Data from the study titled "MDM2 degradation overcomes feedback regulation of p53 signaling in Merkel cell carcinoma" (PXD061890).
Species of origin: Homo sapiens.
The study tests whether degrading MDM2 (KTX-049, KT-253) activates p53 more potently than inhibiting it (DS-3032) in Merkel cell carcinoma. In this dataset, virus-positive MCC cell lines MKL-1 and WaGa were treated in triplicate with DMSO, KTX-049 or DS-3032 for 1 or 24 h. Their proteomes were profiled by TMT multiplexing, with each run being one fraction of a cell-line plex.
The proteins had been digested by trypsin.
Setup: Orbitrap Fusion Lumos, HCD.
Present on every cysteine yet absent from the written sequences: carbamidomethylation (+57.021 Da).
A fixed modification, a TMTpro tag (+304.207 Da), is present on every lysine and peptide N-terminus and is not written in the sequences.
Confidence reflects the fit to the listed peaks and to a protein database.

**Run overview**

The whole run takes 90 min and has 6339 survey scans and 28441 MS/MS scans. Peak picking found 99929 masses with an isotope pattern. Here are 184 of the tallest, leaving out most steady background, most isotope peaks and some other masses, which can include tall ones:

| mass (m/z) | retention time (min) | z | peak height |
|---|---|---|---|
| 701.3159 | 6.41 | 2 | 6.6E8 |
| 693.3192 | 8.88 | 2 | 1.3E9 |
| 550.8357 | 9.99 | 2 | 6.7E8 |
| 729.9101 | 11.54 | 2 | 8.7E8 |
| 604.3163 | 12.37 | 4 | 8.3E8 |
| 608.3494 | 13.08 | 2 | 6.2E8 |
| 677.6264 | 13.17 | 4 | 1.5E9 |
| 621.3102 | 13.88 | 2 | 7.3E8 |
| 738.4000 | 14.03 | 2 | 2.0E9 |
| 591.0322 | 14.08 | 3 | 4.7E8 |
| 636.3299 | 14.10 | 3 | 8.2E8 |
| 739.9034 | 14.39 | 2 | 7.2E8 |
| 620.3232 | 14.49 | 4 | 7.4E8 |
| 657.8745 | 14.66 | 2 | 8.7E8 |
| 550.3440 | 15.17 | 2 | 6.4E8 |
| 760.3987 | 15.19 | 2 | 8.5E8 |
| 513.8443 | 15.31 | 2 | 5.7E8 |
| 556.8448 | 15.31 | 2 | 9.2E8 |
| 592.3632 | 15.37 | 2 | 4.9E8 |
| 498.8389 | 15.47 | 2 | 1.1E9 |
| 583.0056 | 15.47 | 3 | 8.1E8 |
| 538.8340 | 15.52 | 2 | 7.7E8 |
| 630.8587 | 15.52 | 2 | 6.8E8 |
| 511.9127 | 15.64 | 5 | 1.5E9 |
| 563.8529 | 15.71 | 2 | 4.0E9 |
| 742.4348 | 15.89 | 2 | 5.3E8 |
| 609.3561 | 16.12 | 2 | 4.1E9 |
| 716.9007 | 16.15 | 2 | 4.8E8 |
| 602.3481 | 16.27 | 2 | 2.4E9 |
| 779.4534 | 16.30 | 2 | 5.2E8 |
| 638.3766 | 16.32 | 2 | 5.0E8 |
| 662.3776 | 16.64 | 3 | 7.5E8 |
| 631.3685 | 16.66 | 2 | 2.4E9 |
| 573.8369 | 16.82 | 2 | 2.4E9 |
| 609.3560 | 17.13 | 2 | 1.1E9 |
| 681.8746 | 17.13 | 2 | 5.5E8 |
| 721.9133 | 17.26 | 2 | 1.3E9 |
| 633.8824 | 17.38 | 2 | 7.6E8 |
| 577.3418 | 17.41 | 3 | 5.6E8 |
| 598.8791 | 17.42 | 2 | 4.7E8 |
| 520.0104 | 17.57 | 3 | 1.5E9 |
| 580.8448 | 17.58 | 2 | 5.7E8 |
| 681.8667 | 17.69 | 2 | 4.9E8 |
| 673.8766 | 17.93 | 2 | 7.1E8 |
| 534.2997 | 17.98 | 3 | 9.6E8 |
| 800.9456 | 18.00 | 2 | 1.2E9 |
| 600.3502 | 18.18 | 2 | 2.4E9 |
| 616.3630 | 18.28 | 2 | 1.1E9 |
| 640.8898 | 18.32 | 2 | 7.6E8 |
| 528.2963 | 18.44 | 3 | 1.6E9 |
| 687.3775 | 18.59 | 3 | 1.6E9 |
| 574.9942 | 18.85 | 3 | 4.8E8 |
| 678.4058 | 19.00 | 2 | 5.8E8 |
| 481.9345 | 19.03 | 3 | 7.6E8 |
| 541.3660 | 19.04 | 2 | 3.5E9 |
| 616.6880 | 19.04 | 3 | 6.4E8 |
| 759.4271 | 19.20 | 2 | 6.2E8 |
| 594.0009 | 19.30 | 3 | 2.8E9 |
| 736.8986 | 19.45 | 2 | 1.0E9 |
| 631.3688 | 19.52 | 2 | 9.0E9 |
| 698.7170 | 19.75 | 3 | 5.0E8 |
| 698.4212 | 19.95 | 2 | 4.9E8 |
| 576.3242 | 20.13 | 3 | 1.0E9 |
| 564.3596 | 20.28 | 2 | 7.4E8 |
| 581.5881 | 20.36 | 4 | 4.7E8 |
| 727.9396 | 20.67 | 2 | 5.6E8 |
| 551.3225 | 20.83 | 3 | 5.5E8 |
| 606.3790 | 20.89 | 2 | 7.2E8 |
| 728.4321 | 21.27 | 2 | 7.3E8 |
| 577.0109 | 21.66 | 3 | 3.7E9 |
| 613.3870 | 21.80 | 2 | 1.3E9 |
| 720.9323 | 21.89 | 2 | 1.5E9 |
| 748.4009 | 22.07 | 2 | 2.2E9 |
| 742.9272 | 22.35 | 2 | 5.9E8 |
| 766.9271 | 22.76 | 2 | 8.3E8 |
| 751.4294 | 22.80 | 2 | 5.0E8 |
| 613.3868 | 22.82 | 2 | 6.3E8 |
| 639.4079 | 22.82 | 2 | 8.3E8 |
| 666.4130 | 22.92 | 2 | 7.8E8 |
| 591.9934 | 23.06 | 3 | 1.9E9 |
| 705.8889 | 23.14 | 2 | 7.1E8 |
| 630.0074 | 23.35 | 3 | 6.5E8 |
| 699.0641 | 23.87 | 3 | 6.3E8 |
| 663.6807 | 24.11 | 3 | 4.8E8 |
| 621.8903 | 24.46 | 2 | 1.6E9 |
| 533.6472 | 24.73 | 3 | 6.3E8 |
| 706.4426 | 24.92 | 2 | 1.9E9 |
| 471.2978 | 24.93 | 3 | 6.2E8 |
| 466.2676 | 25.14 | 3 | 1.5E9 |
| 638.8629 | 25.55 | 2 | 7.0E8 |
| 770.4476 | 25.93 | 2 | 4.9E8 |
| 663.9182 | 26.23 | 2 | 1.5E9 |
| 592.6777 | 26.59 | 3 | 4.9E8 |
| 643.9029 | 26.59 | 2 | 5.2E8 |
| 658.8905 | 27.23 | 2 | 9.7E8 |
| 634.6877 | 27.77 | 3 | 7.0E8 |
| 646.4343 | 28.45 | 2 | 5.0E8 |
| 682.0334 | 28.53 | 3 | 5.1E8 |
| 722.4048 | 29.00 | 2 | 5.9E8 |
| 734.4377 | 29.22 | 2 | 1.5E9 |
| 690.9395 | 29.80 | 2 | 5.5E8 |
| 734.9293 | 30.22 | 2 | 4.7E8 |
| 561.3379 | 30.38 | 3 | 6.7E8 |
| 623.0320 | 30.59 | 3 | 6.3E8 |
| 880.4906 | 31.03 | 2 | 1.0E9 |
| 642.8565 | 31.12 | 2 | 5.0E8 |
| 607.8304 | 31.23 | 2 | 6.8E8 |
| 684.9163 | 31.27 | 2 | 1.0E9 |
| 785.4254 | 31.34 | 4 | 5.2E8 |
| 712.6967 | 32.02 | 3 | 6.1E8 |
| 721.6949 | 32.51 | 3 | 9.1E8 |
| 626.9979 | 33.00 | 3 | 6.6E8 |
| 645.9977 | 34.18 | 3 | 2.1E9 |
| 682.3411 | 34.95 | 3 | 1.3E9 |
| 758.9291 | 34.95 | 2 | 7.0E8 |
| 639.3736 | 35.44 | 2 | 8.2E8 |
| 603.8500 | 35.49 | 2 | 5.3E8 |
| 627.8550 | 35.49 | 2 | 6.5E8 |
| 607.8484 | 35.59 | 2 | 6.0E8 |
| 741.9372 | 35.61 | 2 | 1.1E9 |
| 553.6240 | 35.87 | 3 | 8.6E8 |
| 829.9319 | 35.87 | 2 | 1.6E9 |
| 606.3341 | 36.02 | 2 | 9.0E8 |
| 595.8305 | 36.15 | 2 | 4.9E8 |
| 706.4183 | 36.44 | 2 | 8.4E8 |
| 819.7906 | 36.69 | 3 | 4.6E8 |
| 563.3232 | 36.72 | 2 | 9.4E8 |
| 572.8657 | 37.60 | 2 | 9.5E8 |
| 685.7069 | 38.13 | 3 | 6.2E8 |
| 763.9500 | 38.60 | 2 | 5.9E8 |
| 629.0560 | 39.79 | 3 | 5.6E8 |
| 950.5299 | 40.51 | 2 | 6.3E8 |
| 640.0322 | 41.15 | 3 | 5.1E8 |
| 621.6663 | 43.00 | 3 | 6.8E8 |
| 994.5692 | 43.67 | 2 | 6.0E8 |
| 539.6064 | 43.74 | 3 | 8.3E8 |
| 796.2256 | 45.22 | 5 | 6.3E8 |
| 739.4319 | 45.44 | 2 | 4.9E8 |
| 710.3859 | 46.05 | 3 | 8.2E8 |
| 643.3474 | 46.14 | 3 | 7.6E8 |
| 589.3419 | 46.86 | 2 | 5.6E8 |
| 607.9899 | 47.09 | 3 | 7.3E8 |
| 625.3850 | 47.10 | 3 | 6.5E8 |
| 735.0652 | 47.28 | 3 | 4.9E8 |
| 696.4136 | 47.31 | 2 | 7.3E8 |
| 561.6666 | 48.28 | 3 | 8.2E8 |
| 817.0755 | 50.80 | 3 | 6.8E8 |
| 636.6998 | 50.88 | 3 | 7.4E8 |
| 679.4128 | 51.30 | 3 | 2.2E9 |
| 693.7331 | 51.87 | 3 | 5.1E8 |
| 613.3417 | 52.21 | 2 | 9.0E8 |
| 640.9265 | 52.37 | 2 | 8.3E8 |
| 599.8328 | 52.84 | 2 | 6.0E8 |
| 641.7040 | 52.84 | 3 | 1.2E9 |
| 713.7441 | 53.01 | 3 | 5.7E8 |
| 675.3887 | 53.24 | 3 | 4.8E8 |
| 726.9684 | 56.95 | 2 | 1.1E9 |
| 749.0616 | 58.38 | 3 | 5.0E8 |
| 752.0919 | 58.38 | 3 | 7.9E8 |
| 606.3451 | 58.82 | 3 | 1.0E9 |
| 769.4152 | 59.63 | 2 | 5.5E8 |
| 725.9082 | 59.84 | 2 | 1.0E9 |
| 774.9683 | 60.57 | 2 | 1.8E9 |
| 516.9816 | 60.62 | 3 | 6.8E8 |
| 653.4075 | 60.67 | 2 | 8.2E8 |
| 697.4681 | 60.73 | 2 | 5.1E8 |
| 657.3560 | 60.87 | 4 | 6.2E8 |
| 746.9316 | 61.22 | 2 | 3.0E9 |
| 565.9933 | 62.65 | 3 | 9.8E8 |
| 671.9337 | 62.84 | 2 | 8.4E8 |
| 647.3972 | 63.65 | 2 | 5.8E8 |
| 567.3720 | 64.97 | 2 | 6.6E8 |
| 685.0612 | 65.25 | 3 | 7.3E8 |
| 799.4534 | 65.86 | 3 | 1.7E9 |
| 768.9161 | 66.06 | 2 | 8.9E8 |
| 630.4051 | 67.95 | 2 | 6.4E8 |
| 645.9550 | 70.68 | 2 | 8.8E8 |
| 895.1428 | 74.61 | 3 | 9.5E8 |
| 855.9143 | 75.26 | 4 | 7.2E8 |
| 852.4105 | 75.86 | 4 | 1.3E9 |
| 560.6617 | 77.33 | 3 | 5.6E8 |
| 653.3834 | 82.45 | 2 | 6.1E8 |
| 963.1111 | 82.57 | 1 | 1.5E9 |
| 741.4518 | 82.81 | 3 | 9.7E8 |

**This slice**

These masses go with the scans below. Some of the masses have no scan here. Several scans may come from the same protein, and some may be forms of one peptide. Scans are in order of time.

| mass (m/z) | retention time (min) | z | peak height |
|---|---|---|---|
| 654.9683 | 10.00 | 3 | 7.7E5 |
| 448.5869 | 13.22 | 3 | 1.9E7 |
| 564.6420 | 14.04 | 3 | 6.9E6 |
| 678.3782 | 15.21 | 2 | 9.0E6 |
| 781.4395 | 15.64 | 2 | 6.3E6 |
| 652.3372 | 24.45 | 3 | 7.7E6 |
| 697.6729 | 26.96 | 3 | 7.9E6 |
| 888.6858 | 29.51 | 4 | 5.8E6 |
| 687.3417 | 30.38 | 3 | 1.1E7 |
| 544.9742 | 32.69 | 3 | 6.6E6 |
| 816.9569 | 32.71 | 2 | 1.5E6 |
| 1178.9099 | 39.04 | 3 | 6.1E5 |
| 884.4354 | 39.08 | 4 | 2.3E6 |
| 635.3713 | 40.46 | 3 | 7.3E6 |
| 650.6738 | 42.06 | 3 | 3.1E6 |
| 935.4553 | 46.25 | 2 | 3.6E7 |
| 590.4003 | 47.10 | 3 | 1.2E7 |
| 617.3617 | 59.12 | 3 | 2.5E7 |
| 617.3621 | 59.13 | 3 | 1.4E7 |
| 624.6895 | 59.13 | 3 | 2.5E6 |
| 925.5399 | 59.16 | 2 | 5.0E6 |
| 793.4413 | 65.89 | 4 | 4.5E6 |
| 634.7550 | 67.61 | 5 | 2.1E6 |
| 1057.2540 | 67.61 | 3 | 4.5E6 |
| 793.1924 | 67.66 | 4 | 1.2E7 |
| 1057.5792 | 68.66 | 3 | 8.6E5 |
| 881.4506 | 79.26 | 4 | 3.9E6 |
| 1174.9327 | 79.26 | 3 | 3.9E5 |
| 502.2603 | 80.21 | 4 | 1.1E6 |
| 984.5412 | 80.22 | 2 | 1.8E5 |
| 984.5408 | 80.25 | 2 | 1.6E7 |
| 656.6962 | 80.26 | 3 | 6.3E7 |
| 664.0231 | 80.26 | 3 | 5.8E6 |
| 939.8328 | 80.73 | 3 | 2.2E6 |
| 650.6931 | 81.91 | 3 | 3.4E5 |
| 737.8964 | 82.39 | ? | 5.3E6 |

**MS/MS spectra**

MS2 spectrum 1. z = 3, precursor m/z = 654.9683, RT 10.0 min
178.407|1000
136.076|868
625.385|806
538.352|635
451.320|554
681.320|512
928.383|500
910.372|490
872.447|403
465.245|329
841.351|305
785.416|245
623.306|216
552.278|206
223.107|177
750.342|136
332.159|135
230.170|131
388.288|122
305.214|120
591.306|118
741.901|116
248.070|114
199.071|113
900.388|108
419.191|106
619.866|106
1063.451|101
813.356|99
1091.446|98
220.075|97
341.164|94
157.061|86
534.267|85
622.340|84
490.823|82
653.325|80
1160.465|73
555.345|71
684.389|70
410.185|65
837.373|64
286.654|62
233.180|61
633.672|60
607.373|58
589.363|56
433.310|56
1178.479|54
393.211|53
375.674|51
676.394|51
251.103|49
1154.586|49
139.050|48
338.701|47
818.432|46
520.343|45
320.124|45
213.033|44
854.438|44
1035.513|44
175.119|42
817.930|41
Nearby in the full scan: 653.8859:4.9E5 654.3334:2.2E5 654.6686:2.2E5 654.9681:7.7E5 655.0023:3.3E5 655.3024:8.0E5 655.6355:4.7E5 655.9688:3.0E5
Peaks accounted for: y(1) +K (451.320) | y(2) +S (538.352) | y(3) +S (625.385) | y(4) +C (785.416) | y(4)++ (393.211) | y(5) +S (872.447) | y(6) +Y (1035.513) | b(1) +C (465.245) | b(2) +S (552.278) | b(3) +E (681.320) | b(4) +C (841.351) | b(5) +S (928.383) | b(6) +Y (1091.446) | b(7) +S (1178.479) | y(1)-H2O (433.310) | y(2)-H2O (520.343) | y(3)-H2O (607.373) | y(5)-H2O (854.438) | b(2)-H2O (534.267) | b(5)-H2O (910.372) | b(7)-H2O (1160.465) | a(3) (653.325) | a(4) (813.356) | a(5) (900.388) | a(6) (1063.451) | CS-CO internal (220.075) | SY-CO internal (223.107) | CS internal (248.070) | SY internal (251.103) | immonium Y (136.076) | whole tag (305.214)
Shortlist: {"CSECSYSCSSK": "99%"}

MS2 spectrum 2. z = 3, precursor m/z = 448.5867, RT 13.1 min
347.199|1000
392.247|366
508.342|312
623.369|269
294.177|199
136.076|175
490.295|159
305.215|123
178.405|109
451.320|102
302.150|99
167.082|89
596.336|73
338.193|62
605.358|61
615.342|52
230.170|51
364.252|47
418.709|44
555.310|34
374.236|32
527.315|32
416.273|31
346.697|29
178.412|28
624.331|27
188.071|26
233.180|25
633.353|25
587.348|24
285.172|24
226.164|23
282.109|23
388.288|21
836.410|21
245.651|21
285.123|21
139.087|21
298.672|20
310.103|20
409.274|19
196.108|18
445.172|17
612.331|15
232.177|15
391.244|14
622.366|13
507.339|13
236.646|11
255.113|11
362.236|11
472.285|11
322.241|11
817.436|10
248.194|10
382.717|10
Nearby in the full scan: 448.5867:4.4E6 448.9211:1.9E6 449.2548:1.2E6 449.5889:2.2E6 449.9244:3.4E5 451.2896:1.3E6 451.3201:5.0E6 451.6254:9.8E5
Peaks accounted for: y(1) +K (451.320) | y(1)++ (226.164) | y(2) +G (508.342) | y(3) +D (623.369) | b(1) +S (392.247) | b(2) +Y (555.310) | b(3) +S[Dehydrated] (624.331) | b(5) +PD (836.410) | y(3)-H2O (605.358) | a(1) (364.252) | a(2) (527.315) | a(3) (596.336) | S[Dehydrated]PD internal (282.109) | YS[Dehydrated]PD internal (445.172) | immonium Y (136.076) | whole tag (305.215)
Shortlist: {"SYS[Dehydrated]PDGK": "50%", "SYSPD[Dehydrated]GK": "40%"}

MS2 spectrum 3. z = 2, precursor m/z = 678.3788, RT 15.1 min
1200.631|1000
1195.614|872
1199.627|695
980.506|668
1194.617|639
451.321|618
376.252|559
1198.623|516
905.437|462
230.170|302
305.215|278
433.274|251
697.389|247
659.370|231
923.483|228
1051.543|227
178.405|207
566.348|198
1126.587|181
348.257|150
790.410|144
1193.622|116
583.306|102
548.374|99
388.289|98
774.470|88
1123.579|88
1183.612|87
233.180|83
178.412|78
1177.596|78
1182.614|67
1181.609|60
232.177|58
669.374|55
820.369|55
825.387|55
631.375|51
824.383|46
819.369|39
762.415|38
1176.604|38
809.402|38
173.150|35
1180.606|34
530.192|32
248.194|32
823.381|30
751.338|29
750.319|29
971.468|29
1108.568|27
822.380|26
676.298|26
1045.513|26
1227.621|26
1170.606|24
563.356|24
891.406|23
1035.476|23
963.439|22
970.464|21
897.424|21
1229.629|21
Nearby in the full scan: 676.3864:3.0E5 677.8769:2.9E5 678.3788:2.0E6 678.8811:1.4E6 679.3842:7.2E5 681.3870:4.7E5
Peaks accounted for: y(1) +K (451.321) | y(2) +D (566.348) | y(3) +M (697.389) | y(5) +PE (923.483) | y(6) +G (980.506) | b(1) +A (376.252) | b(2) +G (433.274) | b(4) +PE (659.370) | b(5) +M (790.410) | b(6) +D (905.437) | y(4)-NH3 (809.402) | a(1) (348.257) | a(4) (631.375) | a(5) (762.415) | p-H2O++ (669.374) | whole tag (305.215)
Shortlist: {"AGPEMDK": "99%"}

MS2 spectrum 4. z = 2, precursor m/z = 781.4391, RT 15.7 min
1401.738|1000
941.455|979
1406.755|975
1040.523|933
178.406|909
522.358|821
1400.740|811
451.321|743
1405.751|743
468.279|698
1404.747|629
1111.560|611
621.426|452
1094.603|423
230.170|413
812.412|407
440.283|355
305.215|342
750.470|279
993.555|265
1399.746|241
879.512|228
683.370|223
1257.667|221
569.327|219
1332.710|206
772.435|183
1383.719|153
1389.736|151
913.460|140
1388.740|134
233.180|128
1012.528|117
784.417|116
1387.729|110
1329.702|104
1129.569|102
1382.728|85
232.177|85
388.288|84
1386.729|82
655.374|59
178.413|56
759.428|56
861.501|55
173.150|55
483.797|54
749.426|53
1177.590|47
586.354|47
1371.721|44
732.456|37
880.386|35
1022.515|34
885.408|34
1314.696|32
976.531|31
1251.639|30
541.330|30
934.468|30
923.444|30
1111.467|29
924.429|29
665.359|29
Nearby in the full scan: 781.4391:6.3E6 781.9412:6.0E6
Peaks accounted for: y(1) +K (451.321) | y(2) +A (522.358) | y(3) +V (621.426) | y(4) +E (750.470) | y(5) +E (879.512) | y(6) +N (993.555) | y(7) +T (1094.603) | b(1) +Y (468.279) | b(2) +T (569.327) | b(3) +N (683.370) | b(4) +E (812.412) | b(5) +E (941.455) | b(6) +V (1040.523) | b(7) +A (1111.560) | y(4)-H2O (732.456) | y(5)-H2O (861.501) | y(6)-NH3 (976.531) | b(3)-H2O (665.359) | b(5)-H2O (923.444) | b(5)-NH3 (924.429) | b(6)-H2O (1022.515) | a(1) (440.283) | a(2) (541.330) | a(3) (655.374) | a(4) (784.417) | a(5) (913.460) | a(6) (1012.528) | p-H2O++ (772.435) | whole tag (305.215)
Shortlist: {"YTNEEVAK": "99%"}

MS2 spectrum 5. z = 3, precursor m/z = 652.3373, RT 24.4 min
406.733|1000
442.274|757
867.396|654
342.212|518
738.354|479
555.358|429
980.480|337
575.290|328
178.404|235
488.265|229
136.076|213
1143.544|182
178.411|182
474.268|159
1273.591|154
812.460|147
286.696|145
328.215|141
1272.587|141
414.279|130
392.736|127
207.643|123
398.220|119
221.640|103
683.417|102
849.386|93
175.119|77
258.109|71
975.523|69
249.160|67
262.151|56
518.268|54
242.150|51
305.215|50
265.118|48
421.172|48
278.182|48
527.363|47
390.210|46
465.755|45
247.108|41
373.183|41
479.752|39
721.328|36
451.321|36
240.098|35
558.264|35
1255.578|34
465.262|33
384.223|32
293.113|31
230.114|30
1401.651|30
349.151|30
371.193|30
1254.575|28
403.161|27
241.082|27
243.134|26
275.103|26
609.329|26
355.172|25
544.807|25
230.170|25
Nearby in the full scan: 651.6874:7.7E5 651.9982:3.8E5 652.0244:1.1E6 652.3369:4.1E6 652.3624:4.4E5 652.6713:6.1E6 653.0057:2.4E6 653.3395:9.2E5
Peaks accounted for: y(1) +R (175.119) | y(2) +S (262.151) | y(3) +Q (390.210) | y(4) +Q (518.268) | y(5) +G (575.290) | y(6) +Y (738.354) | y(7) +E (867.396) | y(8) +I (980.480) | y(9) +Y (1143.544) | y(10) +E (1272.587) | b(1) +H (442.274) | b(1)++ (221.640) | b(2) +L (555.358) | b(2)++ (278.182) | b(3) +Q (683.417) | b(3)++ (342.212) | b(4) +E (812.460) | b(4)++ (406.733) | b(5) +Y (975.523) | b(5)++ (488.265) | b(6)++ +I (544.807) | b(7)++ +E (609.329) | y(3)-NH3 (373.183) | y(5)-NH3 (558.264) | y(6)-NH3 (721.328) | y(7)-H2O (849.386) | y(10)-H2O (1254.575) | b(4)-NH3++ (398.220) | b(5)-NH3++ (479.752) | a(1) (414.279) | a(2) (527.363) | QE-CO internal (230.114) | QE-H2O internal (240.098) | LQ internal (242.150) | IE internal (243.134) | QE internal (258.109) | EY-CO internal (265.118) | EY-H2O internal (275.103) | EY internal (293.113) | YGQ internal (349.151) | LQE internal (371.193) | QEY-H2O internal (403.161) | QEY internal (421.172) | immonium Y (136.076) | whole tag (305.215) | y(10)-H2O isotope (1255.578) | y(10) isotope (1273.591)
Shortlist: {"HLQEYIEYGQQSR": "99%"}

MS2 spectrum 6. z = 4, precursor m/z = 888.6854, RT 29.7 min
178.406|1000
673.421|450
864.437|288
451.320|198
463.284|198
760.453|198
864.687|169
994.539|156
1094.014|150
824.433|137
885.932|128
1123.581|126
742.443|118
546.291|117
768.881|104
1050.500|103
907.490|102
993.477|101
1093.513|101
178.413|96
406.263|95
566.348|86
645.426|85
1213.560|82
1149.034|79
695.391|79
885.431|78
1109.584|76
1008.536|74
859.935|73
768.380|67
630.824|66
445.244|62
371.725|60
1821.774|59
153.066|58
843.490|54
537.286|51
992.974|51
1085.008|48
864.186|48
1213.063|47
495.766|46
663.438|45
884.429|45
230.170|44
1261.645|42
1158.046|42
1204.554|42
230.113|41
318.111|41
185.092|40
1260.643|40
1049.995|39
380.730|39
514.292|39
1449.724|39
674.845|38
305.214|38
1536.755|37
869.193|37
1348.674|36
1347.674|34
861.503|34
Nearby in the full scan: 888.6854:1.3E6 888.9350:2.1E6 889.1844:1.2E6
Peaks accounted for: y(1) +K (451.320) | y(2) +D (566.348) | y(3) +E (695.391) | y(4) +E (824.433) | y(6) +GL (994.539) | y(7) +E (1123.581) | y(8) +H (1260.643) | y(8)++ (630.824) | y(9) +S (1347.674) | y(11)++ +ST (768.380) | y(13)++ +SF (885.431) | y(15)++ +SQ (992.974) | y(16)++ +N (1049.995) | y(17)++ +S (1093.513) | b(1) +T (406.263) | b(2) +G (463.284) | b(4) +PL (673.421) | b(5) +S (760.453) | b(6) +M[Oxidation] (907.490) | b(7) +T (1008.536) | b(8) +T (1109.584) | y(17)-NH3++ (1085.008) | y(18)-NH3++ (1149.034) | y(19)-NH3++ (1213.063) | b(5)-H2O (742.443) | b(6)-CH4SO (843.490) | b(10)-NH3 (1348.674) | a(4) (645.426) | TQ internal (230.113) | whole tag (305.214) | y(11)++ isotope (768.881) | y(13)++ isotope (885.932) | y(15)++ isotope (993.477) | y(16)++ isotope (1050.500) | y(17)++ isotope (1094.014) | y(19)-NH3++ isotope (1213.560) | y(8) isotope (1261.645)
Shortlist: {"TGPLSM[Oxidation]TTQQSNSQSFSTSHEGLEEDK selected as M+1": "99%"}

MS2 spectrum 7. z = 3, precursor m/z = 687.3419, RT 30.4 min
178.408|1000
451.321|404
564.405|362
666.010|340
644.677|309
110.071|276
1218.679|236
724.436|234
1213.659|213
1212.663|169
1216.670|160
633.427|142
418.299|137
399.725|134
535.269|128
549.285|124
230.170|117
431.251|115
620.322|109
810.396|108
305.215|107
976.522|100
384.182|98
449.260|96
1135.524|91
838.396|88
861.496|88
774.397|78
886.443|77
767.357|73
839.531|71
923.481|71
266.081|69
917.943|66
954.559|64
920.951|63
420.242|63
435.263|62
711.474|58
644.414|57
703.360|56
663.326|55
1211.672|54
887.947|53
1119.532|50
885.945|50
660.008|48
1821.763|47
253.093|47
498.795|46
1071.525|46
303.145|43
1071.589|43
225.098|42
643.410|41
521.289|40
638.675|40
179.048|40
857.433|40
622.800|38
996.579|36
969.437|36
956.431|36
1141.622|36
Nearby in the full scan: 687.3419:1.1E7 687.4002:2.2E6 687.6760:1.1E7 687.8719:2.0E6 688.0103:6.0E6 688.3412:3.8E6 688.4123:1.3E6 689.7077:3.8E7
Peaks accounted for: y(1) +K (451.321) | y(2) +L (564.405) | y(3) +C (724.436) | y(4) +H (861.496) | y(4)++ (431.251) | y(5) +D (976.522) | b(2) +ED (549.285) | b(3) +A (620.322) | b(4) +M[Oxidation] (767.357) | b(5) +A (838.396) | b(4)-CH4SO (703.360) | b(5)-CH4SO (774.397) | b(8)-CH4SO (1135.524) | a(2) (521.289) | a(5) (810.396) | p-CH4SO+++ (666.010) | immonium H (110.071) | whole tag (305.215)
Shortlist: {"EDAM[Oxidation]AM[Oxidation]VDHCLK": "98%"}

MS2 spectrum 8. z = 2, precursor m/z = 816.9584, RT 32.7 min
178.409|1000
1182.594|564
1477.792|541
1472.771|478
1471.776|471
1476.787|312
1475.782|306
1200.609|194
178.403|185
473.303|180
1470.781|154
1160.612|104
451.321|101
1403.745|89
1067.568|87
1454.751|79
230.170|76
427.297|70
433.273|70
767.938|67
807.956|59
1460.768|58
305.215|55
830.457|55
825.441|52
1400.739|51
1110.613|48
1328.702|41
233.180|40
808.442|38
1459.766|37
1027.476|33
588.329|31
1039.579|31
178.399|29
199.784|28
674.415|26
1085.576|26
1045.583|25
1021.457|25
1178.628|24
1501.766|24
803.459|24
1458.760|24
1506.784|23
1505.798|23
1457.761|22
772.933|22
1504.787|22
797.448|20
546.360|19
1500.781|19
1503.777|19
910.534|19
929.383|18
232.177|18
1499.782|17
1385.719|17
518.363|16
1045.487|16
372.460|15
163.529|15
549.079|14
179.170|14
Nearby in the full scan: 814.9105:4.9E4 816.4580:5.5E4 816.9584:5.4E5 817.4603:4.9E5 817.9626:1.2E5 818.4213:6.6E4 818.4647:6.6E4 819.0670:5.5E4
Peaks accounted for: y(1) +K (451.321) | y(2) +D[Cation:Na] (588.329) | y(4) +LE (830.457) | b(1) +Q (433.273) | b(2) +L (546.360) | b(3) +Q (674.415) | b(4) +E (803.459) | b(6) +LE (1045.583) | b(7) +D[Cation:Na] (1182.594) | a(2) (518.363) | p-H2O++ (807.956) | p-NH3++ (808.442) | whole tag (305.215)
Shortlist: {"QLQELEDK plus a sodium ion in place of a proton (+21.982 Da), site not determined": "90%"}

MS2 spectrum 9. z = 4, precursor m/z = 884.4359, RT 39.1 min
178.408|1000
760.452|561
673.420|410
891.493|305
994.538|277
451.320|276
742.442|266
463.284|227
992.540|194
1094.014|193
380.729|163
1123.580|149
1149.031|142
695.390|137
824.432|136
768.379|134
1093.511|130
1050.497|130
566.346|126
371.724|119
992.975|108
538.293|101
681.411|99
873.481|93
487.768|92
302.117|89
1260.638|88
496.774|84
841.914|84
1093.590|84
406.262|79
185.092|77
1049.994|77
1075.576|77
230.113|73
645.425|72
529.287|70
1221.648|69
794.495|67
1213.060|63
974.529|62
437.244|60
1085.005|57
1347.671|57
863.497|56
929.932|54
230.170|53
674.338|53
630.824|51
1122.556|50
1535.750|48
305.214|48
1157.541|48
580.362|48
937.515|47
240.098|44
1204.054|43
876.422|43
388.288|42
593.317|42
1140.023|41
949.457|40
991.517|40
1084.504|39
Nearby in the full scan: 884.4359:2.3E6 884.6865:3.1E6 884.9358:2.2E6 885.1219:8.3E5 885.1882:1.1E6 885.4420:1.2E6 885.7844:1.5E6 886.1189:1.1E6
Peaks accounted for: y(1) +K (451.320) | y(2) +D (566.346) | y(3) +E (695.390) | y(4) +E (824.432) | y(5) +L (937.515) | y(6) +G (994.538) | y(7) +E (1123.580) | y(8) +H (1260.638) | y(8)++ (630.824) | y(9) +S (1347.671) | y(9)++ (674.338) | y(11) +ST (1535.750) | y(11)++ (768.379) | y(12)++ +F (841.914) | y(14)++ +QS (949.457) | y(15)++ +S (992.975) | y(16)++ +N (1049.994) | y(17)++ +S (1093.511) | y(18)++ +Q (1157.541) | b(1) +T (406.262) | b(2) +G (463.284) | b(4) +PL (673.420) | b(5) +S (760.452) | b(6) +M (891.493) | b(7) +T (992.540) | b(8) +T (1093.590) | b(9) +Q (1221.648) | y(13)-H2O++ (876.422) | y(17)-H2O++ (1084.504) | y(17)-NH3++ (1085.005) | y(18)-NH3++ (1149.031) | y(19)-NH3++ (1213.060) | b(5)-H2O (742.442) | b(6)-H2O (873.481) | b(7)-H2O (974.529) | b(8)-H2O (1075.576) | a(4) (645.425) | a(6) (863.497) | TQ internal (230.113) | whole tag (305.214) | y(16)++ isotope (1050.497) | y(17)++ isotope (1094.014)
Shortlist: {"TGPLSMTTQQSNSQSFSTSHEGLEEDK": "99%"}

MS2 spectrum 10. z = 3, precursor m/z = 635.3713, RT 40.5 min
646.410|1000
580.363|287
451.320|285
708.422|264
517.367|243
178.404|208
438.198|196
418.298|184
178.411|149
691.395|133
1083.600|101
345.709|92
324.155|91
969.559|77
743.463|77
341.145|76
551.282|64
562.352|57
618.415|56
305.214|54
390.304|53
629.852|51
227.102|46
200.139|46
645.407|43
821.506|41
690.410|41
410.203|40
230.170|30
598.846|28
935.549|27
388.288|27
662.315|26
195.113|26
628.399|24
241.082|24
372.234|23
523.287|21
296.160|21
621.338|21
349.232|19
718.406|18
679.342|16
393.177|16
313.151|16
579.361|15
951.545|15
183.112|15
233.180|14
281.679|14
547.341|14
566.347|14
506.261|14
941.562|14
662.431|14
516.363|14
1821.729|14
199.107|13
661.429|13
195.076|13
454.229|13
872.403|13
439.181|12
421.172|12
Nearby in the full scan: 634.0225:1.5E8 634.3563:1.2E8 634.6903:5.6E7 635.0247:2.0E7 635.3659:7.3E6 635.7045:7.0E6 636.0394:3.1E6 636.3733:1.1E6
Peaks accounted for: y(1) +K (451.320) | y(2) +E (580.363) | y(3) +Q (708.422) | y(4) +I (821.506) | y(5) +N (935.549) | y(8)++ +PPE (629.852) | b(1) +I (418.298) | b(2) +V (517.367) | b(3) +E (646.410) | b(4) +P (743.463) | b(6) +PE (969.559) | b(7) +N (1083.600) | y(2)-H2O (562.352) | y(2)-H2O++ (281.679) | y(3)-H2O (690.410) | y(3)-NH3 (691.395) | y(3)-H2O++ (345.709) | y(8)-NH3++ (621.338) | b(3)-H2O (628.399) | b(6)-H2O (951.545) | a(1) (390.304) | a(3) (618.415) | a(6) (941.562) | PP internal (195.113) | EP-CO internal (199.107) | EP internal (227.102) | EPP internal (324.155) | PEN internal (341.145) | PPEN internal (438.198) | PENI internal (454.229) | PPENI internal (551.282) | PPENIQ internal (679.342) | whole tag (305.214)
Shortlist: {"IVEPPENIQEK": "99%"}

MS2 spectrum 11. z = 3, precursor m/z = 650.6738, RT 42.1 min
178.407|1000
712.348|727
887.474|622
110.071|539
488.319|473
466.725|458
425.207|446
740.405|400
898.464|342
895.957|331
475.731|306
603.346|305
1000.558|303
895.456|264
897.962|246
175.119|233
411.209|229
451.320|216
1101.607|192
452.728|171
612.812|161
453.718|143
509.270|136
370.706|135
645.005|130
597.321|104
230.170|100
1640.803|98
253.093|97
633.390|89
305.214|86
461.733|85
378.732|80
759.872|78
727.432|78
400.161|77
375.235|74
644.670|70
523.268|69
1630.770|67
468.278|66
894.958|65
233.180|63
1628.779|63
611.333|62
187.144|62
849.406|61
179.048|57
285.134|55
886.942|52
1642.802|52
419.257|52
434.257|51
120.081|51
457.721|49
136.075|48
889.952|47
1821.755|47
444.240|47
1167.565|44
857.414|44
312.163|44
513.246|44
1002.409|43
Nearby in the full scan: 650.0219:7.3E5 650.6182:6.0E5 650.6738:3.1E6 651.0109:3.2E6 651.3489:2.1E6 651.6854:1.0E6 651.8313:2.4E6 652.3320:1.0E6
Peaks accounted for: y(1) +R (175.119) | y(3) +SL (375.235) | y(4) +I (488.319) | y(5) +D (603.346) | y(6) +H (740.405) | y(6)++ (370.706) | y(7) +F (887.474) | y(7)++ (444.240) | y(8) +I (1000.558) | y(9) +T (1101.607) | b(1) +Y (468.278) | b(2) +E (597.321) | b(3) +D (712.348) | b(4) +H (849.406) | b(4)++ (425.207) | b(5)++ +T (475.731) | b(5)-H2O++ (466.725) | b(6)-H2O++ (523.268) | p-H2O+++ (644.670) | DH internal (253.093) | FH internal (285.134) | FHD internal (400.161) | IFHD internal (513.246) | immonium H (110.071) | immonium F (120.081) | immonium Y (136.075) | whole tag (305.214) | p-H2O+++ isotope (645.005)
Shortlist: {"YEDHTIFHDISLR": "99%"}

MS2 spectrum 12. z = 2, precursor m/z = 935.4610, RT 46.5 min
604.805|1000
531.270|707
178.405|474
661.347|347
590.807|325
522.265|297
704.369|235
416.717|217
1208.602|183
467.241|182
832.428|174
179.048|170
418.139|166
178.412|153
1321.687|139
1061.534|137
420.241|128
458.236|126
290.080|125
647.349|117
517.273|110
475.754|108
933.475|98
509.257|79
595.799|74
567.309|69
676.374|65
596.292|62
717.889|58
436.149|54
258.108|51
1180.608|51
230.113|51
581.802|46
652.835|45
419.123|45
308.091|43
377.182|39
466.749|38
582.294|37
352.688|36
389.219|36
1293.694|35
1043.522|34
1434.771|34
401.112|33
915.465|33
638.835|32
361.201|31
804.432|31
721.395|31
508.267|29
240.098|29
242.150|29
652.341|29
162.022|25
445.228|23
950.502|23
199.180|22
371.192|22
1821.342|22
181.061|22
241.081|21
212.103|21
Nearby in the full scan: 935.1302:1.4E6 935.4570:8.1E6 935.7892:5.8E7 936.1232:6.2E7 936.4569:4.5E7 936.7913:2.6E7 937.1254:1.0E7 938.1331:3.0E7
Peaks accounted for: y(1) +C (179.048) | y(2) +E (308.091) | y(3) +Q (436.149) | b(1) +D (420.241) | b(2) +F (567.309) | b(3) +H (704.369) | b(4) +Q (832.428) | b(5) +T (933.475) | b(6) +Q (1061.534) | b(6)++ (531.270) | b(7) +F (1208.602) | b(7)++ (604.805) | b(8) +L (1321.687) | b(8)++ (661.347) | b(9) +I (1434.771) | b(9)++ (717.889) | y(2)-H2O (290.080) | y(3)-H2O (418.139) | y(3)-NH3 (419.123) | b(5)-H2O (915.465) | b(6)-H2O (1043.522) | b(6)-H2O++ (522.265) | b(7)-H2O++ (595.799) | b(7)-NH3++ (596.292) | b(8)-H2O++ (652.341) | b(8)-NH3++ (652.835) | a(3) (676.374) | a(4) (804.432) | a(7) (1180.608) | a(8) (1293.694) | QT-H2O internal (212.103) | QT internal (230.113) | QE-H2O internal (240.098) | IQ internal (242.150) | QE internal (258.108) | IQE internal (371.192) | TQF internal (377.182) | QFL internal (389.219)
Shortlist: {"DFHQTQFLIQEC": "99%"}

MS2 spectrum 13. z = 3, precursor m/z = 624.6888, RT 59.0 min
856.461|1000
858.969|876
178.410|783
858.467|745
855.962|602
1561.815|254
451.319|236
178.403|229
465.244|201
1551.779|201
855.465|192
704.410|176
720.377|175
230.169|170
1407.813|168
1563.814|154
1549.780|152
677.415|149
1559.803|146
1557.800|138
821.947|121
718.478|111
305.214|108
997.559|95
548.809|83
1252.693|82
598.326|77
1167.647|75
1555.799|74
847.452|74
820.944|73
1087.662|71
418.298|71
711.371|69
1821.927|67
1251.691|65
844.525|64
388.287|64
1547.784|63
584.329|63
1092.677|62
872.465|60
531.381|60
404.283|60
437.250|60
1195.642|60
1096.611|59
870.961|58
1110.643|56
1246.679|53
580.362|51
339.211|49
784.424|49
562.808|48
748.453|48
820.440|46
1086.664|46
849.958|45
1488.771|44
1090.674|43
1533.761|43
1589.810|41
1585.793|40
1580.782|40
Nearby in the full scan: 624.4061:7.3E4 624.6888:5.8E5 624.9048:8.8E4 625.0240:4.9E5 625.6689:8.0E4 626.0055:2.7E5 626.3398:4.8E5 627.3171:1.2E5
Peaks accounted for: -
Shortlist: unidentified

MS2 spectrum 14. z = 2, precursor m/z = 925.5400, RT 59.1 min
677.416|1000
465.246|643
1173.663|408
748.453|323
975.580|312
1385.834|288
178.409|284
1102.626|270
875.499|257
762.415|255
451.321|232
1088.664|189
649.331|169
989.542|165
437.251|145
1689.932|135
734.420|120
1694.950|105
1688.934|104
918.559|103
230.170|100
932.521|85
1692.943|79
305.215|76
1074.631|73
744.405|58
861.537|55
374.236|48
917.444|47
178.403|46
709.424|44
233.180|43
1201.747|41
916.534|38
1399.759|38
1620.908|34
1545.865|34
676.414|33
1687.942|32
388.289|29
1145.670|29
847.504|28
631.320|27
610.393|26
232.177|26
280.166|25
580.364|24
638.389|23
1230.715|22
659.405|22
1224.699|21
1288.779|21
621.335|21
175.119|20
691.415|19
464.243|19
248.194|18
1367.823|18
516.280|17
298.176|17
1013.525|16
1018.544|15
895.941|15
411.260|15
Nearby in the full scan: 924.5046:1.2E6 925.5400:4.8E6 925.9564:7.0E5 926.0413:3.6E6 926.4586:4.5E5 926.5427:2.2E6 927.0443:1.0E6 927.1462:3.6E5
Peaks accounted for: y(1) +K (451.321) | y(2) +E (580.364) | y(3) +P (677.416) | y(4) +A (748.453) | y(5) +L (861.537) | y(6) +G (918.559) | y(7) +G (975.580) | y(8) +L (1088.664) | y(9) +I (1201.747) | y(10) +S (1288.779) | y(11) +P (1385.834) | b(1) +C (465.246) | b(3) +PS (649.331) | b(4) +I (762.415) | b(5) +L (875.499) | b(6) +G (932.521) | b(7) +G (989.542) | b(8) +L (1102.626) | b(9) +A (1173.663) | b(11) +PE (1399.759) | y(3)-H2O (659.405) | y(11)-H2O (1367.823) | b(3)-H2O (631.320) | b(4)-H2O (744.405) | a(1) (437.251) | a(3) (621.335) | a(4) (734.420) | a(5) (847.504) | a(8) (1074.631) | a(9) (1145.670) | p-H2O++ (916.534) | PSI-H2O internal (280.166) | PSI internal (298.176) | PSIL internal (411.260) | whole tag (305.215)
Shortlist: {"CPSILGGLAPEK": "99%"}

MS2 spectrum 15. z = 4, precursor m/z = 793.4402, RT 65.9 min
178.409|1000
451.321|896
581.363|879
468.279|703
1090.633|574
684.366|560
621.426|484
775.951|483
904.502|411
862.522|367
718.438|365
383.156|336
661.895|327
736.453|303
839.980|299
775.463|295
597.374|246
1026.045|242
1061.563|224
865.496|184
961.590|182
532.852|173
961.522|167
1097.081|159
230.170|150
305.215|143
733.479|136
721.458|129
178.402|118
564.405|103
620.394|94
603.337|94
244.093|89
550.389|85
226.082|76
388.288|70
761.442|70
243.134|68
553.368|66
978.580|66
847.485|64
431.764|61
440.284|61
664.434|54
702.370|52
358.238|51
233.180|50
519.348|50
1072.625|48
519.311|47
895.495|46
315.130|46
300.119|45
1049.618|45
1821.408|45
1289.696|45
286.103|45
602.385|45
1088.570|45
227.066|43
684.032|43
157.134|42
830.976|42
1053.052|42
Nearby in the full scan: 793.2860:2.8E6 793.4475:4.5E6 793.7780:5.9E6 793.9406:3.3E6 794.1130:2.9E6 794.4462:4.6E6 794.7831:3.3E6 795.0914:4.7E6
Peaks accounted for: y(1) +K (451.321) | y(2) +I (564.405) | y(3) +G (621.426) | y(4) +N[Deamidated] (736.453) | y(5) +E (865.496) | y(6) +L (978.580) | y(7) +A (1049.618) | b(2) +VD (519.311) | b(4)++ +KI (532.852) | b(5)++ +E (597.374) | b(6)++ +E (661.895) | b(7)++ +L (718.438) | b(8)++ +D (775.951) | b(9)++ +Q (839.980) | b(10)++ +E (904.502) | b(11)++ +N (961.522) | b(12)++ +E (1026.045) | b(13)++ +A (1061.563) | b(14)++ +A (1097.081) | y(5)-H2O (847.485) | b(9)-H2O++ (830.976) | b(10)-H2O++ (895.495) | b(13)-NH3++ (1053.052) | b(14)-NH3++ (1088.570) | IE internal (243.134) | DQ internal (244.093) | NEA internal (315.130) | whole tag (305.215)
Shortlist: {"VDKIEELDQENEAALEN[Deamidated]GIK": "99%"}

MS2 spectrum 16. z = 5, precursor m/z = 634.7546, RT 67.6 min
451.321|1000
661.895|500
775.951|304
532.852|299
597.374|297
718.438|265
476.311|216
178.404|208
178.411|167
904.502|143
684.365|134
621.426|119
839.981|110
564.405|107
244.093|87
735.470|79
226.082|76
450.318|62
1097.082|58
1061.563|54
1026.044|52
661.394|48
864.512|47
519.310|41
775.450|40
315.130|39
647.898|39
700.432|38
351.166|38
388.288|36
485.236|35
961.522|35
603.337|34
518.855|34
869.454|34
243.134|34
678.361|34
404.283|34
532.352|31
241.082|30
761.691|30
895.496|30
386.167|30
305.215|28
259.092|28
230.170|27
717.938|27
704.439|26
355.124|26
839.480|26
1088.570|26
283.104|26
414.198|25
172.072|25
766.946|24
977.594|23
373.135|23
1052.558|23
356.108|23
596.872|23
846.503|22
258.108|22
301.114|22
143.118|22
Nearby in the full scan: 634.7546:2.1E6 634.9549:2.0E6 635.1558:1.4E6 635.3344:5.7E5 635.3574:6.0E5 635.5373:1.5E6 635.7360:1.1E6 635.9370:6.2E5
Relative to scan 15, the neutral mass is about 1.00 Da lighter. Recurring here: that scan's b(10)++, b(11)++, b(12)++, b(13)++, b(14)++, y(1), y(2) and y(3). Moved by the same mass: that scan's y(4) to 735.470, y(5) to 864.512, y(6) to 977.594.
Peaks accounted for: y(1) +K (451.321) | y(2) +I (564.405) | y(3) +G (621.426) | y(4) +N (735.470) | y(5) +E (864.512) | y(6) +L (977.594) | b(1) +V (404.283) | b(2) +D (519.310) | b(3)++ +K (476.311) | b(4)++ +I (532.852) | b(5)++ +E (597.374) | b(6)++ +E (661.895) | b(7)++ +L (718.438) | b(8)++ +D (775.951) | b(9)++ +Q (839.981) | b(10)++ +E (904.502) | b(11)++ +N (961.522) | b(12)++ +E (1026.044) | b(13)++ +A (1061.563) | b(14)++ +A (1097.082) | y(5)-H2O (846.503) | b(8)-H2O++ (766.946) | b(10)-H2O++ (895.496) | b(13)-H2O++ (1052.558) | b(14)-NH3++ (1088.570) | NG internal (172.072) | EE-H2O internal (241.082) | IE internal (243.134) | DQ internal (244.093) | QE internal (258.108) | EE internal (259.092) | ENG-H2O internal (283.104) | ENG internal (301.114) | NEA internal (315.130) | DQE-H2O internal (355.124) | DQE internal (373.135) | NEAA internal (386.167) | LENG internal (414.198) | whole tag (305.215)
Shortlist: {"VDKIEELDQENEAALENGIK": "99%"}

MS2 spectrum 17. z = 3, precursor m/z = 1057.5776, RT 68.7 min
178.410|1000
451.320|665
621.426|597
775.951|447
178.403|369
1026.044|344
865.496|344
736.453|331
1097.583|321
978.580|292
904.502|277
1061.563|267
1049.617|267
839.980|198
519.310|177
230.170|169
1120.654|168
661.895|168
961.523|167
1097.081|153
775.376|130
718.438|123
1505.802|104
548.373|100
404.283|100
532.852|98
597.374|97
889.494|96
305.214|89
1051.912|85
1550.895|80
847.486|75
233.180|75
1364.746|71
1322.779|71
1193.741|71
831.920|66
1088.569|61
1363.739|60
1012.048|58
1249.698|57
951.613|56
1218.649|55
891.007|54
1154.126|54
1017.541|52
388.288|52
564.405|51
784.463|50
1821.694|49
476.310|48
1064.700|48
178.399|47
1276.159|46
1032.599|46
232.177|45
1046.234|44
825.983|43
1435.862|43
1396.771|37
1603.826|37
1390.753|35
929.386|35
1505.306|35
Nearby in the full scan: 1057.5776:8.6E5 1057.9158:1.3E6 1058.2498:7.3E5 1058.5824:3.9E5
The same neutral mass as scan 15, at another charge, but 3 min later. Recurring here: that scan's b(14)++, y(1), y(2), y(3), y(4), y(5), y(6) and y(7).
Peaks accounted for: y(1) +K (451.320) | y(2) +I (564.405) | y(3) +G (621.426) | y(4) +N[Deamidated] (736.453) | y(5) +E (865.496) | y(6) +L (978.580) | y(7) +A (1049.617) | y(8) +A (1120.654) | y(9) +E (1249.698) | y(10) +N (1363.739) | b(1) +V (404.283) | b(2) +D (519.310) | b(3) +K (951.613) | b(3)++ (476.310) | b(4) +I (1064.700) | b(4)++ (532.852) | b(5) +E (1193.741) | b(5)++ (597.374) | b(6) +E (1322.779) | b(6)++ (661.895) | b(7) +L (1435.862) | b(7)++ (718.438) | b(8) +D (1550.895) | b(8)++ (775.951) | b(9)++ +Q (839.980) | b(10)++ +E (904.502) | b(11)++ +N (961.523) | b(12)++ +E (1026.044) | b(13)++ +A (1061.563) | b(14)++ +A (1097.081) | y(5)-H2O (847.486) | y(7)-NH3 (1032.599) | y(12)-NH3 (1603.826) | b(14)-NH3++ (1088.569) | p-NH3+++ (1051.912) | whole tag (305.214) | b(14)++ isotope (1097.583) | y(10) isotope (1364.746)
Shortlist: {"VDKIEELDQENEAALEN[Deamidated]GIK": "99%"}

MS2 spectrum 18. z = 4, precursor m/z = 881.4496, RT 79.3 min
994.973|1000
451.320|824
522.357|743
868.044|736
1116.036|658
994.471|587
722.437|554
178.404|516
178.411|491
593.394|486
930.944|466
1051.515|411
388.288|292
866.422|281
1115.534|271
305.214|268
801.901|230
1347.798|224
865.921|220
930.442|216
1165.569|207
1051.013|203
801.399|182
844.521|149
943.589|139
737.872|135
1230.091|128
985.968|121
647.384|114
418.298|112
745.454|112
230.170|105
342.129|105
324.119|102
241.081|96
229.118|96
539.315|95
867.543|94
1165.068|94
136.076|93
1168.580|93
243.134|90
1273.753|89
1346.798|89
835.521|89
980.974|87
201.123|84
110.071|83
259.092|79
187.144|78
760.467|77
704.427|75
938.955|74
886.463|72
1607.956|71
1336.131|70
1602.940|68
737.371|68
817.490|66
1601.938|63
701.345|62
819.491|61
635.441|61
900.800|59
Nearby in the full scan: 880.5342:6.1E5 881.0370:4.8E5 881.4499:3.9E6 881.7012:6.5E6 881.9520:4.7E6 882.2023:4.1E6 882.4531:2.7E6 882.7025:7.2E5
Peaks accounted for: y(1) +K (451.320) | y(2) +A (522.357) | y(3) +A (593.394) | y(4) +E (722.437) | y(5) +I (835.521) | b(2) +SF (539.315) | b(5) +PSY (886.463) | b(10)++ (737.371) | b(11)++ +Q (801.399) | b(12)++ +E (865.921) | b(13)++ +E (930.442) | b(14)++ +Q (994.471) | b(15)++ +I (1051.013) | b(16)++ +E (1115.534) | b(17)++ +V (1165.068) | y(4)-H2O (704.427) | b(20)-NH3++ (1336.131) | immonium H (110.071) | immonium Y (136.076) | whole tag (305.214) | b(11)++ isotope (801.901) | b(12)++ isotope (866.422) | b(13)++ isotope (930.944) | b(14)++ isotope (994.973) | b(15)++ isotope (1051.515) | b(16)++ isotope (1116.036) | b(17)++ isotope (1165.569)
Shortlist: {"SFPSYYTSHVQEEQIEVEETIEAAK": "99%"}

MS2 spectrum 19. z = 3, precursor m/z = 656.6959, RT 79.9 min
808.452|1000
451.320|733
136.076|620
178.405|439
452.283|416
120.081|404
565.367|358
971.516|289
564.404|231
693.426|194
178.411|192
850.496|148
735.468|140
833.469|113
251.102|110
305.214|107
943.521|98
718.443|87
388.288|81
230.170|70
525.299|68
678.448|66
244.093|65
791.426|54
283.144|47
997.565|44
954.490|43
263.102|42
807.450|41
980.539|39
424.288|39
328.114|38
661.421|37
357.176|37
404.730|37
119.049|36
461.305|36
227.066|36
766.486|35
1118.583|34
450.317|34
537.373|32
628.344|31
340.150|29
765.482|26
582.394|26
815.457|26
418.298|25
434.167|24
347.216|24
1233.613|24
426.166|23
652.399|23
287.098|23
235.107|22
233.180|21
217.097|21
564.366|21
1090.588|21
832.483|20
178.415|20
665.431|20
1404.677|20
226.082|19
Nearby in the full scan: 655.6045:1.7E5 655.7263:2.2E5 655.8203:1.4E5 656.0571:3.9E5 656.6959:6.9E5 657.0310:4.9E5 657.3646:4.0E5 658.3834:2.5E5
Peaks accounted for: y(1) +K (451.320) | y(2) +L (564.404) | y(3) +N (678.448) | y(4) +G (735.468) | y(5) +D (850.496) | y(6) +F (997.565) | b(1) +F (452.283) | b(2) +L (565.367) | b(3) +Q (693.426) | b(4) +D (808.452) | b(5) +Y (971.516) | b(6) +F (1118.583) | b(7) +D (1233.613) | b(9) +GN (1404.677) | y(3)-NH3 (661.421) | y(4)-NH3 (718.443) | y(5)-H2O (832.483) | y(5)-NH3 (833.469) | y(6)-NH3 (980.539) | b(4)-NH3 (791.426) | b(5)-NH3 (954.490) | a(1) (424.288) | a(2) (537.373) | a(3) (665.431) | a(5) (943.521) | a(6) (1090.588) | FD-CO internal (235.107) | QD internal (244.093) | FD internal (263.102) | DGN internal (287.098) | LQD internal (357.176) | DYF internal (426.166) | FDGN internal (434.167) | immonium F (120.081) | immonium Y (136.076) | whole tag (305.214)
Shortlist: {"FLQDYFDGNLK": "99%"}

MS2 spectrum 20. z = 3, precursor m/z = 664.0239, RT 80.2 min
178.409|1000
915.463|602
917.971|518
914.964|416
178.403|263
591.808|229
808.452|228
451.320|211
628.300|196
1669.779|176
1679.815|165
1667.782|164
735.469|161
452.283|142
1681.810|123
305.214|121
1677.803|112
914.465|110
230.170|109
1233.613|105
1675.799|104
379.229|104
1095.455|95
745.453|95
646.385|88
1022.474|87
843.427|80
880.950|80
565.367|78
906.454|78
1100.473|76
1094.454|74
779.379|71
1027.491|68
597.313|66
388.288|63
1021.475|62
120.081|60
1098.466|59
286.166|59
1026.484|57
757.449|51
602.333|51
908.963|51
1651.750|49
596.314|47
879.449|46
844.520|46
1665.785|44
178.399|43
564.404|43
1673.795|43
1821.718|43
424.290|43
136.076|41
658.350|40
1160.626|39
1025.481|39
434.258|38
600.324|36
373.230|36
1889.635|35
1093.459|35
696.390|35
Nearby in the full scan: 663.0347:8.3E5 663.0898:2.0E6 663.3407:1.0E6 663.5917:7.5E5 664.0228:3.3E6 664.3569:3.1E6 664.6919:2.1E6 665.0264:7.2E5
Peaks accounted for: -
Shortlist: not identified

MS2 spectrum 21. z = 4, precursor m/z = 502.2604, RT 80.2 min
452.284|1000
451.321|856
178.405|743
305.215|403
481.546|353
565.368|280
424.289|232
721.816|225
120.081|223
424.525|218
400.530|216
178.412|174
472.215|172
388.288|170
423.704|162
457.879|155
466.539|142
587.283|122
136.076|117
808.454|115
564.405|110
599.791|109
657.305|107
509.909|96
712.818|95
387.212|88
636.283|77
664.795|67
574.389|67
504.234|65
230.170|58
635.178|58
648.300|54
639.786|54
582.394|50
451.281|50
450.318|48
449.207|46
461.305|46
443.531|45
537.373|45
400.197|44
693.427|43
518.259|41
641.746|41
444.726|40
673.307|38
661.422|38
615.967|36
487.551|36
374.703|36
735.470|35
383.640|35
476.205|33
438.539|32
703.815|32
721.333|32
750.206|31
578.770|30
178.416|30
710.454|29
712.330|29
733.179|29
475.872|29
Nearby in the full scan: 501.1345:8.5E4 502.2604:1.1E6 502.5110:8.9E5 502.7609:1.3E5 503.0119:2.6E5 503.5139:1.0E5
Compared with scan 19, this peptide measures about 37.95 Da heavier. The peaks in common include that scan's b(1), b(2), b(3), b(4), y(1), y(2) and y(4).
Peaks accounted for: y(1) +K (451.321) | y(2) +L (564.405) | y(4) +GN (735.470) | y(5)++ +D[Cation:Ca] (444.726) | y(6)++ +F (518.259) | y(7)++ +Y (599.791) | y(8)++ +D (657.305) | y(9)++ +Q (721.333) | b(1) +F (452.284) | b(2) +L (565.368) | b(3) +Q (693.427) | b(4) +D (808.454) | y(3)-NH3 (661.422) | y(8)-H2O++ (648.300) | y(9)-H2O++ (712.330) | y(9)-NH3++ (712.818) | a(1) (424.289) | a(2) (537.373) | immonium F (120.081) | immonium Y (136.076) | whole tag (305.215)
Shortlist: {"FLQDYFDGNLK with a calcium ion in place of two protons (+37.947 Da); the site is not settled": "90%"}

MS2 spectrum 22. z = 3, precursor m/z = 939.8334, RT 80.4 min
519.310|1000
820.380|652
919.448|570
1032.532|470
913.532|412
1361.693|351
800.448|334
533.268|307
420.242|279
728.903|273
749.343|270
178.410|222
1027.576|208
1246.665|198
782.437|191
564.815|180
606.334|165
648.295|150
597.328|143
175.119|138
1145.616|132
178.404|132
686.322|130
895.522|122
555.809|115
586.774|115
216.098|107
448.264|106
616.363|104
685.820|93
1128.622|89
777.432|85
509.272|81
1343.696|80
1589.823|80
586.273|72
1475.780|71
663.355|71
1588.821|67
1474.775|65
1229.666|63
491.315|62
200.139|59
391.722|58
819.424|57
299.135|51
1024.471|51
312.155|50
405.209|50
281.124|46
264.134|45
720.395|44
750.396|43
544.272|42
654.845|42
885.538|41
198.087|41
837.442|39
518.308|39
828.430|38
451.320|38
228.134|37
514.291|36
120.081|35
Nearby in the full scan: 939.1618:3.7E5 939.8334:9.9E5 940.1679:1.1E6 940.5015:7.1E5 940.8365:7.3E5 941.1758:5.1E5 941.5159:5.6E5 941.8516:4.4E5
Peaks accounted for: y(1) +R (175.119) | y(3) +TE (405.209) | y(4) +Q (533.268) | y(5) +D (648.295) | y(6) +T (749.343) | y(7) +A (820.380) | y(8) +V (919.448) | y(9) +L (1032.532) | y(10) +L (1145.616) | y(11) +T (1246.665) | y(12) +D (1361.693) | y(13) +I (1474.775) | y(14) +N (1588.821) | b(1) +D (420.242) | b(2) +V (519.310) | b(3) +P (616.363) | b(5) +PS (800.448) | b(6) +I (913.532) | b(7) +N (1027.576) | b(8) +T (1128.622) | b(9) +T (1229.666) | b(5)-H2O (782.437) | b(6)-H2O (895.522) | a(2) (491.315) | a(6) (885.538) | NT-H2O internal (198.087) | IN-CO internal (200.139) | NT internal (216.098) | IN internal (228.134) | PPSIN internal (509.272) | y(13) isotope (1475.780) | y(14) isotope (1589.823)
Shortlist: {"DVPPSINTTNIDTLLVATDQTER": "99%"}

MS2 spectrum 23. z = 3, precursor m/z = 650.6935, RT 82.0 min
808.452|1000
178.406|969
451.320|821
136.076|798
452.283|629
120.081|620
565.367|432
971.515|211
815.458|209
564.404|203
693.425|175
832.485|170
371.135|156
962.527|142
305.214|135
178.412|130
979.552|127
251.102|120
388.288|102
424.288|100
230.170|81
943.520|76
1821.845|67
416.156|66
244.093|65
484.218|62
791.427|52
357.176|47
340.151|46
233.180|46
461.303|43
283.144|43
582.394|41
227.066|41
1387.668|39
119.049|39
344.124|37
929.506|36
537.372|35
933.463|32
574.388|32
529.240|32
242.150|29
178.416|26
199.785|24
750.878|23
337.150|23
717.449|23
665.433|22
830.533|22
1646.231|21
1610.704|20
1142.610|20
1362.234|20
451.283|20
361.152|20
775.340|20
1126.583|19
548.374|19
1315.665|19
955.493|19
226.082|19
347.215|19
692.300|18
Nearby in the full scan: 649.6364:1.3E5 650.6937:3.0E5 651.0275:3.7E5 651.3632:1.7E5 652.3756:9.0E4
Relative to scan 19, this peptide measures about 18.01 Da lighter. Recurring here: scan 19's b(1), b(2), b(3), b(4), b(5), y(1) and y(2). Moved by the same mass: scan 19's y(5) to 832.485, y(6) to 979.552.
Peaks accounted for: y(1) +K (451.320) | y(2) +L (564.404) | y(5) +D[Dehydrated]GN (832.485) | y(6) +F (979.552) | y(7) +Y (1142.610) | b(1) +F (452.283) | b(2) +L (565.367) | b(3) +Q (693.425) | b(4) +D (808.452) | b(5) +Y (971.515) | y(5)-NH3 (815.458) | y(6)-NH3 (962.527) | b(4)-NH3 (791.427) | a(1) (424.288) | a(2) (537.372) | a(3) (665.433) | a(5) (943.520) | LQ internal (242.150) | QD internal (244.093) | LQD internal (357.176) | FD[Dehydrated]GN internal (416.156) | immonium F (120.081) | immonium Y (136.076) | whole tag (305.214)
Shortlist: {"FLQDYFD[Dehydrated]GNLK": "80%", "another sequence or form": "20%"}

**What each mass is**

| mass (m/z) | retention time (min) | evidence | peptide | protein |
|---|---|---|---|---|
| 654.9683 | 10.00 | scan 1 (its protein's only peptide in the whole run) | CSECSYSCSSK | ZFP64 (or a close relative) (rests on one peptide) |
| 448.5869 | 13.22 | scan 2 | SYS[Dehydrated]PDGK (site uncertain) | MATR3 |
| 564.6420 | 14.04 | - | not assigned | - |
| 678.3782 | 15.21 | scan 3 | AGPEMDK | CNOT1 |
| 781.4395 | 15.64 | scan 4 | YTNEEVAK | MATR3 |
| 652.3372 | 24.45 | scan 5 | HLQEYIEYGQQSR | CNOT1 |
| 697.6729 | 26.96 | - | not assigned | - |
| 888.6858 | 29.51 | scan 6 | TGPLSM[Oxidation]TTQQSNSQSFSTSHEGLEEDK selected as M+1 | CD44 |
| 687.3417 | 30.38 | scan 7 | EDAM[Oxidation]AM[Oxidation]VDHCLK | MATR3 |
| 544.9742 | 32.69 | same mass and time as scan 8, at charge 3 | QLQELEDK, carrying a sodium ion in place of a proton (+21.982 Da) at an undetermined site | NEFL |
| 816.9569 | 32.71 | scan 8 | QLQELEDK and a sodium ion in place of a proton (+21.982 Da), position not fixed by the fragments | NEFL |
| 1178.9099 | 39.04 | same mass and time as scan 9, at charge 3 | TGPLSMTTQQSNSQSFSTSHEGLEEDK | CD44 |
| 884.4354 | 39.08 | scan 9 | TGPLSMTTQQSNSQSFSTSHEGLEEDK | CD44 |
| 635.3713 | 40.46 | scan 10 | IVEPPENIQEK | CNOT1 |
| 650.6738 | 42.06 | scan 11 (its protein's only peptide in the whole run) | YEDHTIFHDISLR | MRPS5 (rests on one peptide) |
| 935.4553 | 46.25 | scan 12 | DFHQTQFLIQEC | CNOT1 |
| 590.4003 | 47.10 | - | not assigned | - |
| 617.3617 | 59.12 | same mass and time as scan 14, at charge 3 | CPSILGGLAPEK | CNOT1 |
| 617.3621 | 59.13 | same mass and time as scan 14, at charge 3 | CPSILGGLAPEK | CNOT1 |
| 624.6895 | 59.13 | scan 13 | not assigned | - |
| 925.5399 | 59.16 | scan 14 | CPSILGGLAPEK | CNOT1 |
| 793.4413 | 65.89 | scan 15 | VDKIEELDQENEAALEN[Deamidated]GIK | MATR3 |
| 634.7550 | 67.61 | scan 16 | VDKIEELDQENEAALENGIK | MATR3 |
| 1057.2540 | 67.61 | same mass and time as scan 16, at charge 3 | VDKIEELDQENEAALENGIK | MATR3 |
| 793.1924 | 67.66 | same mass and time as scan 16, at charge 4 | VDKIEELDQENEAALENGIK | MATR3 |
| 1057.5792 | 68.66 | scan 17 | VDKIEELDQENEAALEN[Deamidated]GIK | MATR3 |
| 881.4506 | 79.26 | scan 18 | SFPSYYTSHVQEEQIEVEETIEAAK | NEFL |
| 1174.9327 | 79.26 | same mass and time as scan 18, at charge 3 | SFPSYYTSHVQEEQIEVEETIEAAK | NEFL |
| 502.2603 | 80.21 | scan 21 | FLQDYFDGNLK, carrying a calcium ion in place of two protons (+37.947 Da) at an undetermined site | PDIA3 |
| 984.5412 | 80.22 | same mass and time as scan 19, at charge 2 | FLQDYFDGNLK | PDIA3 |
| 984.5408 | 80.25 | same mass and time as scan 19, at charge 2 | FLQDYFDGNLK | PDIA3 |
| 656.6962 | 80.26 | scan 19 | FLQDYFDGNLK | PDIA3 |
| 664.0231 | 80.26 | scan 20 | not assigned | - |
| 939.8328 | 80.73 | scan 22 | DVPPSINTTNIDTLLVATDQTER | CNOT1 |
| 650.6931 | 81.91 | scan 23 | FLQDYFD[Dehydrated]GNLK (uncertain) | PDIA3, if the peptide is right |
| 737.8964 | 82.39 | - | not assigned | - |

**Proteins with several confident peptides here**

- Scans 2, 4, 7, 15, 16 and 17: 4 peptides of Matrin-3 (MATR3, P43243). These scans cover residues 543-554, 596-602, 717-736 and 810-817 of its 847 residues.
- Scans 3, 5, 10, 12, 14 and 22: 6 peptides of CCR4-NOT transcription complex subunit 1 (CNOT1, A5YKK6). These scans cover residues 67-78, 624-635, 987-999, 1065-1098 and 1515-1521 of its 2376 residues.
- Scans 8 and 18: 2 peptides of Neurofilament light polypeptide (NEFL, P07196). These scans cover residues 332-339 and 438-462 of its 543 residues.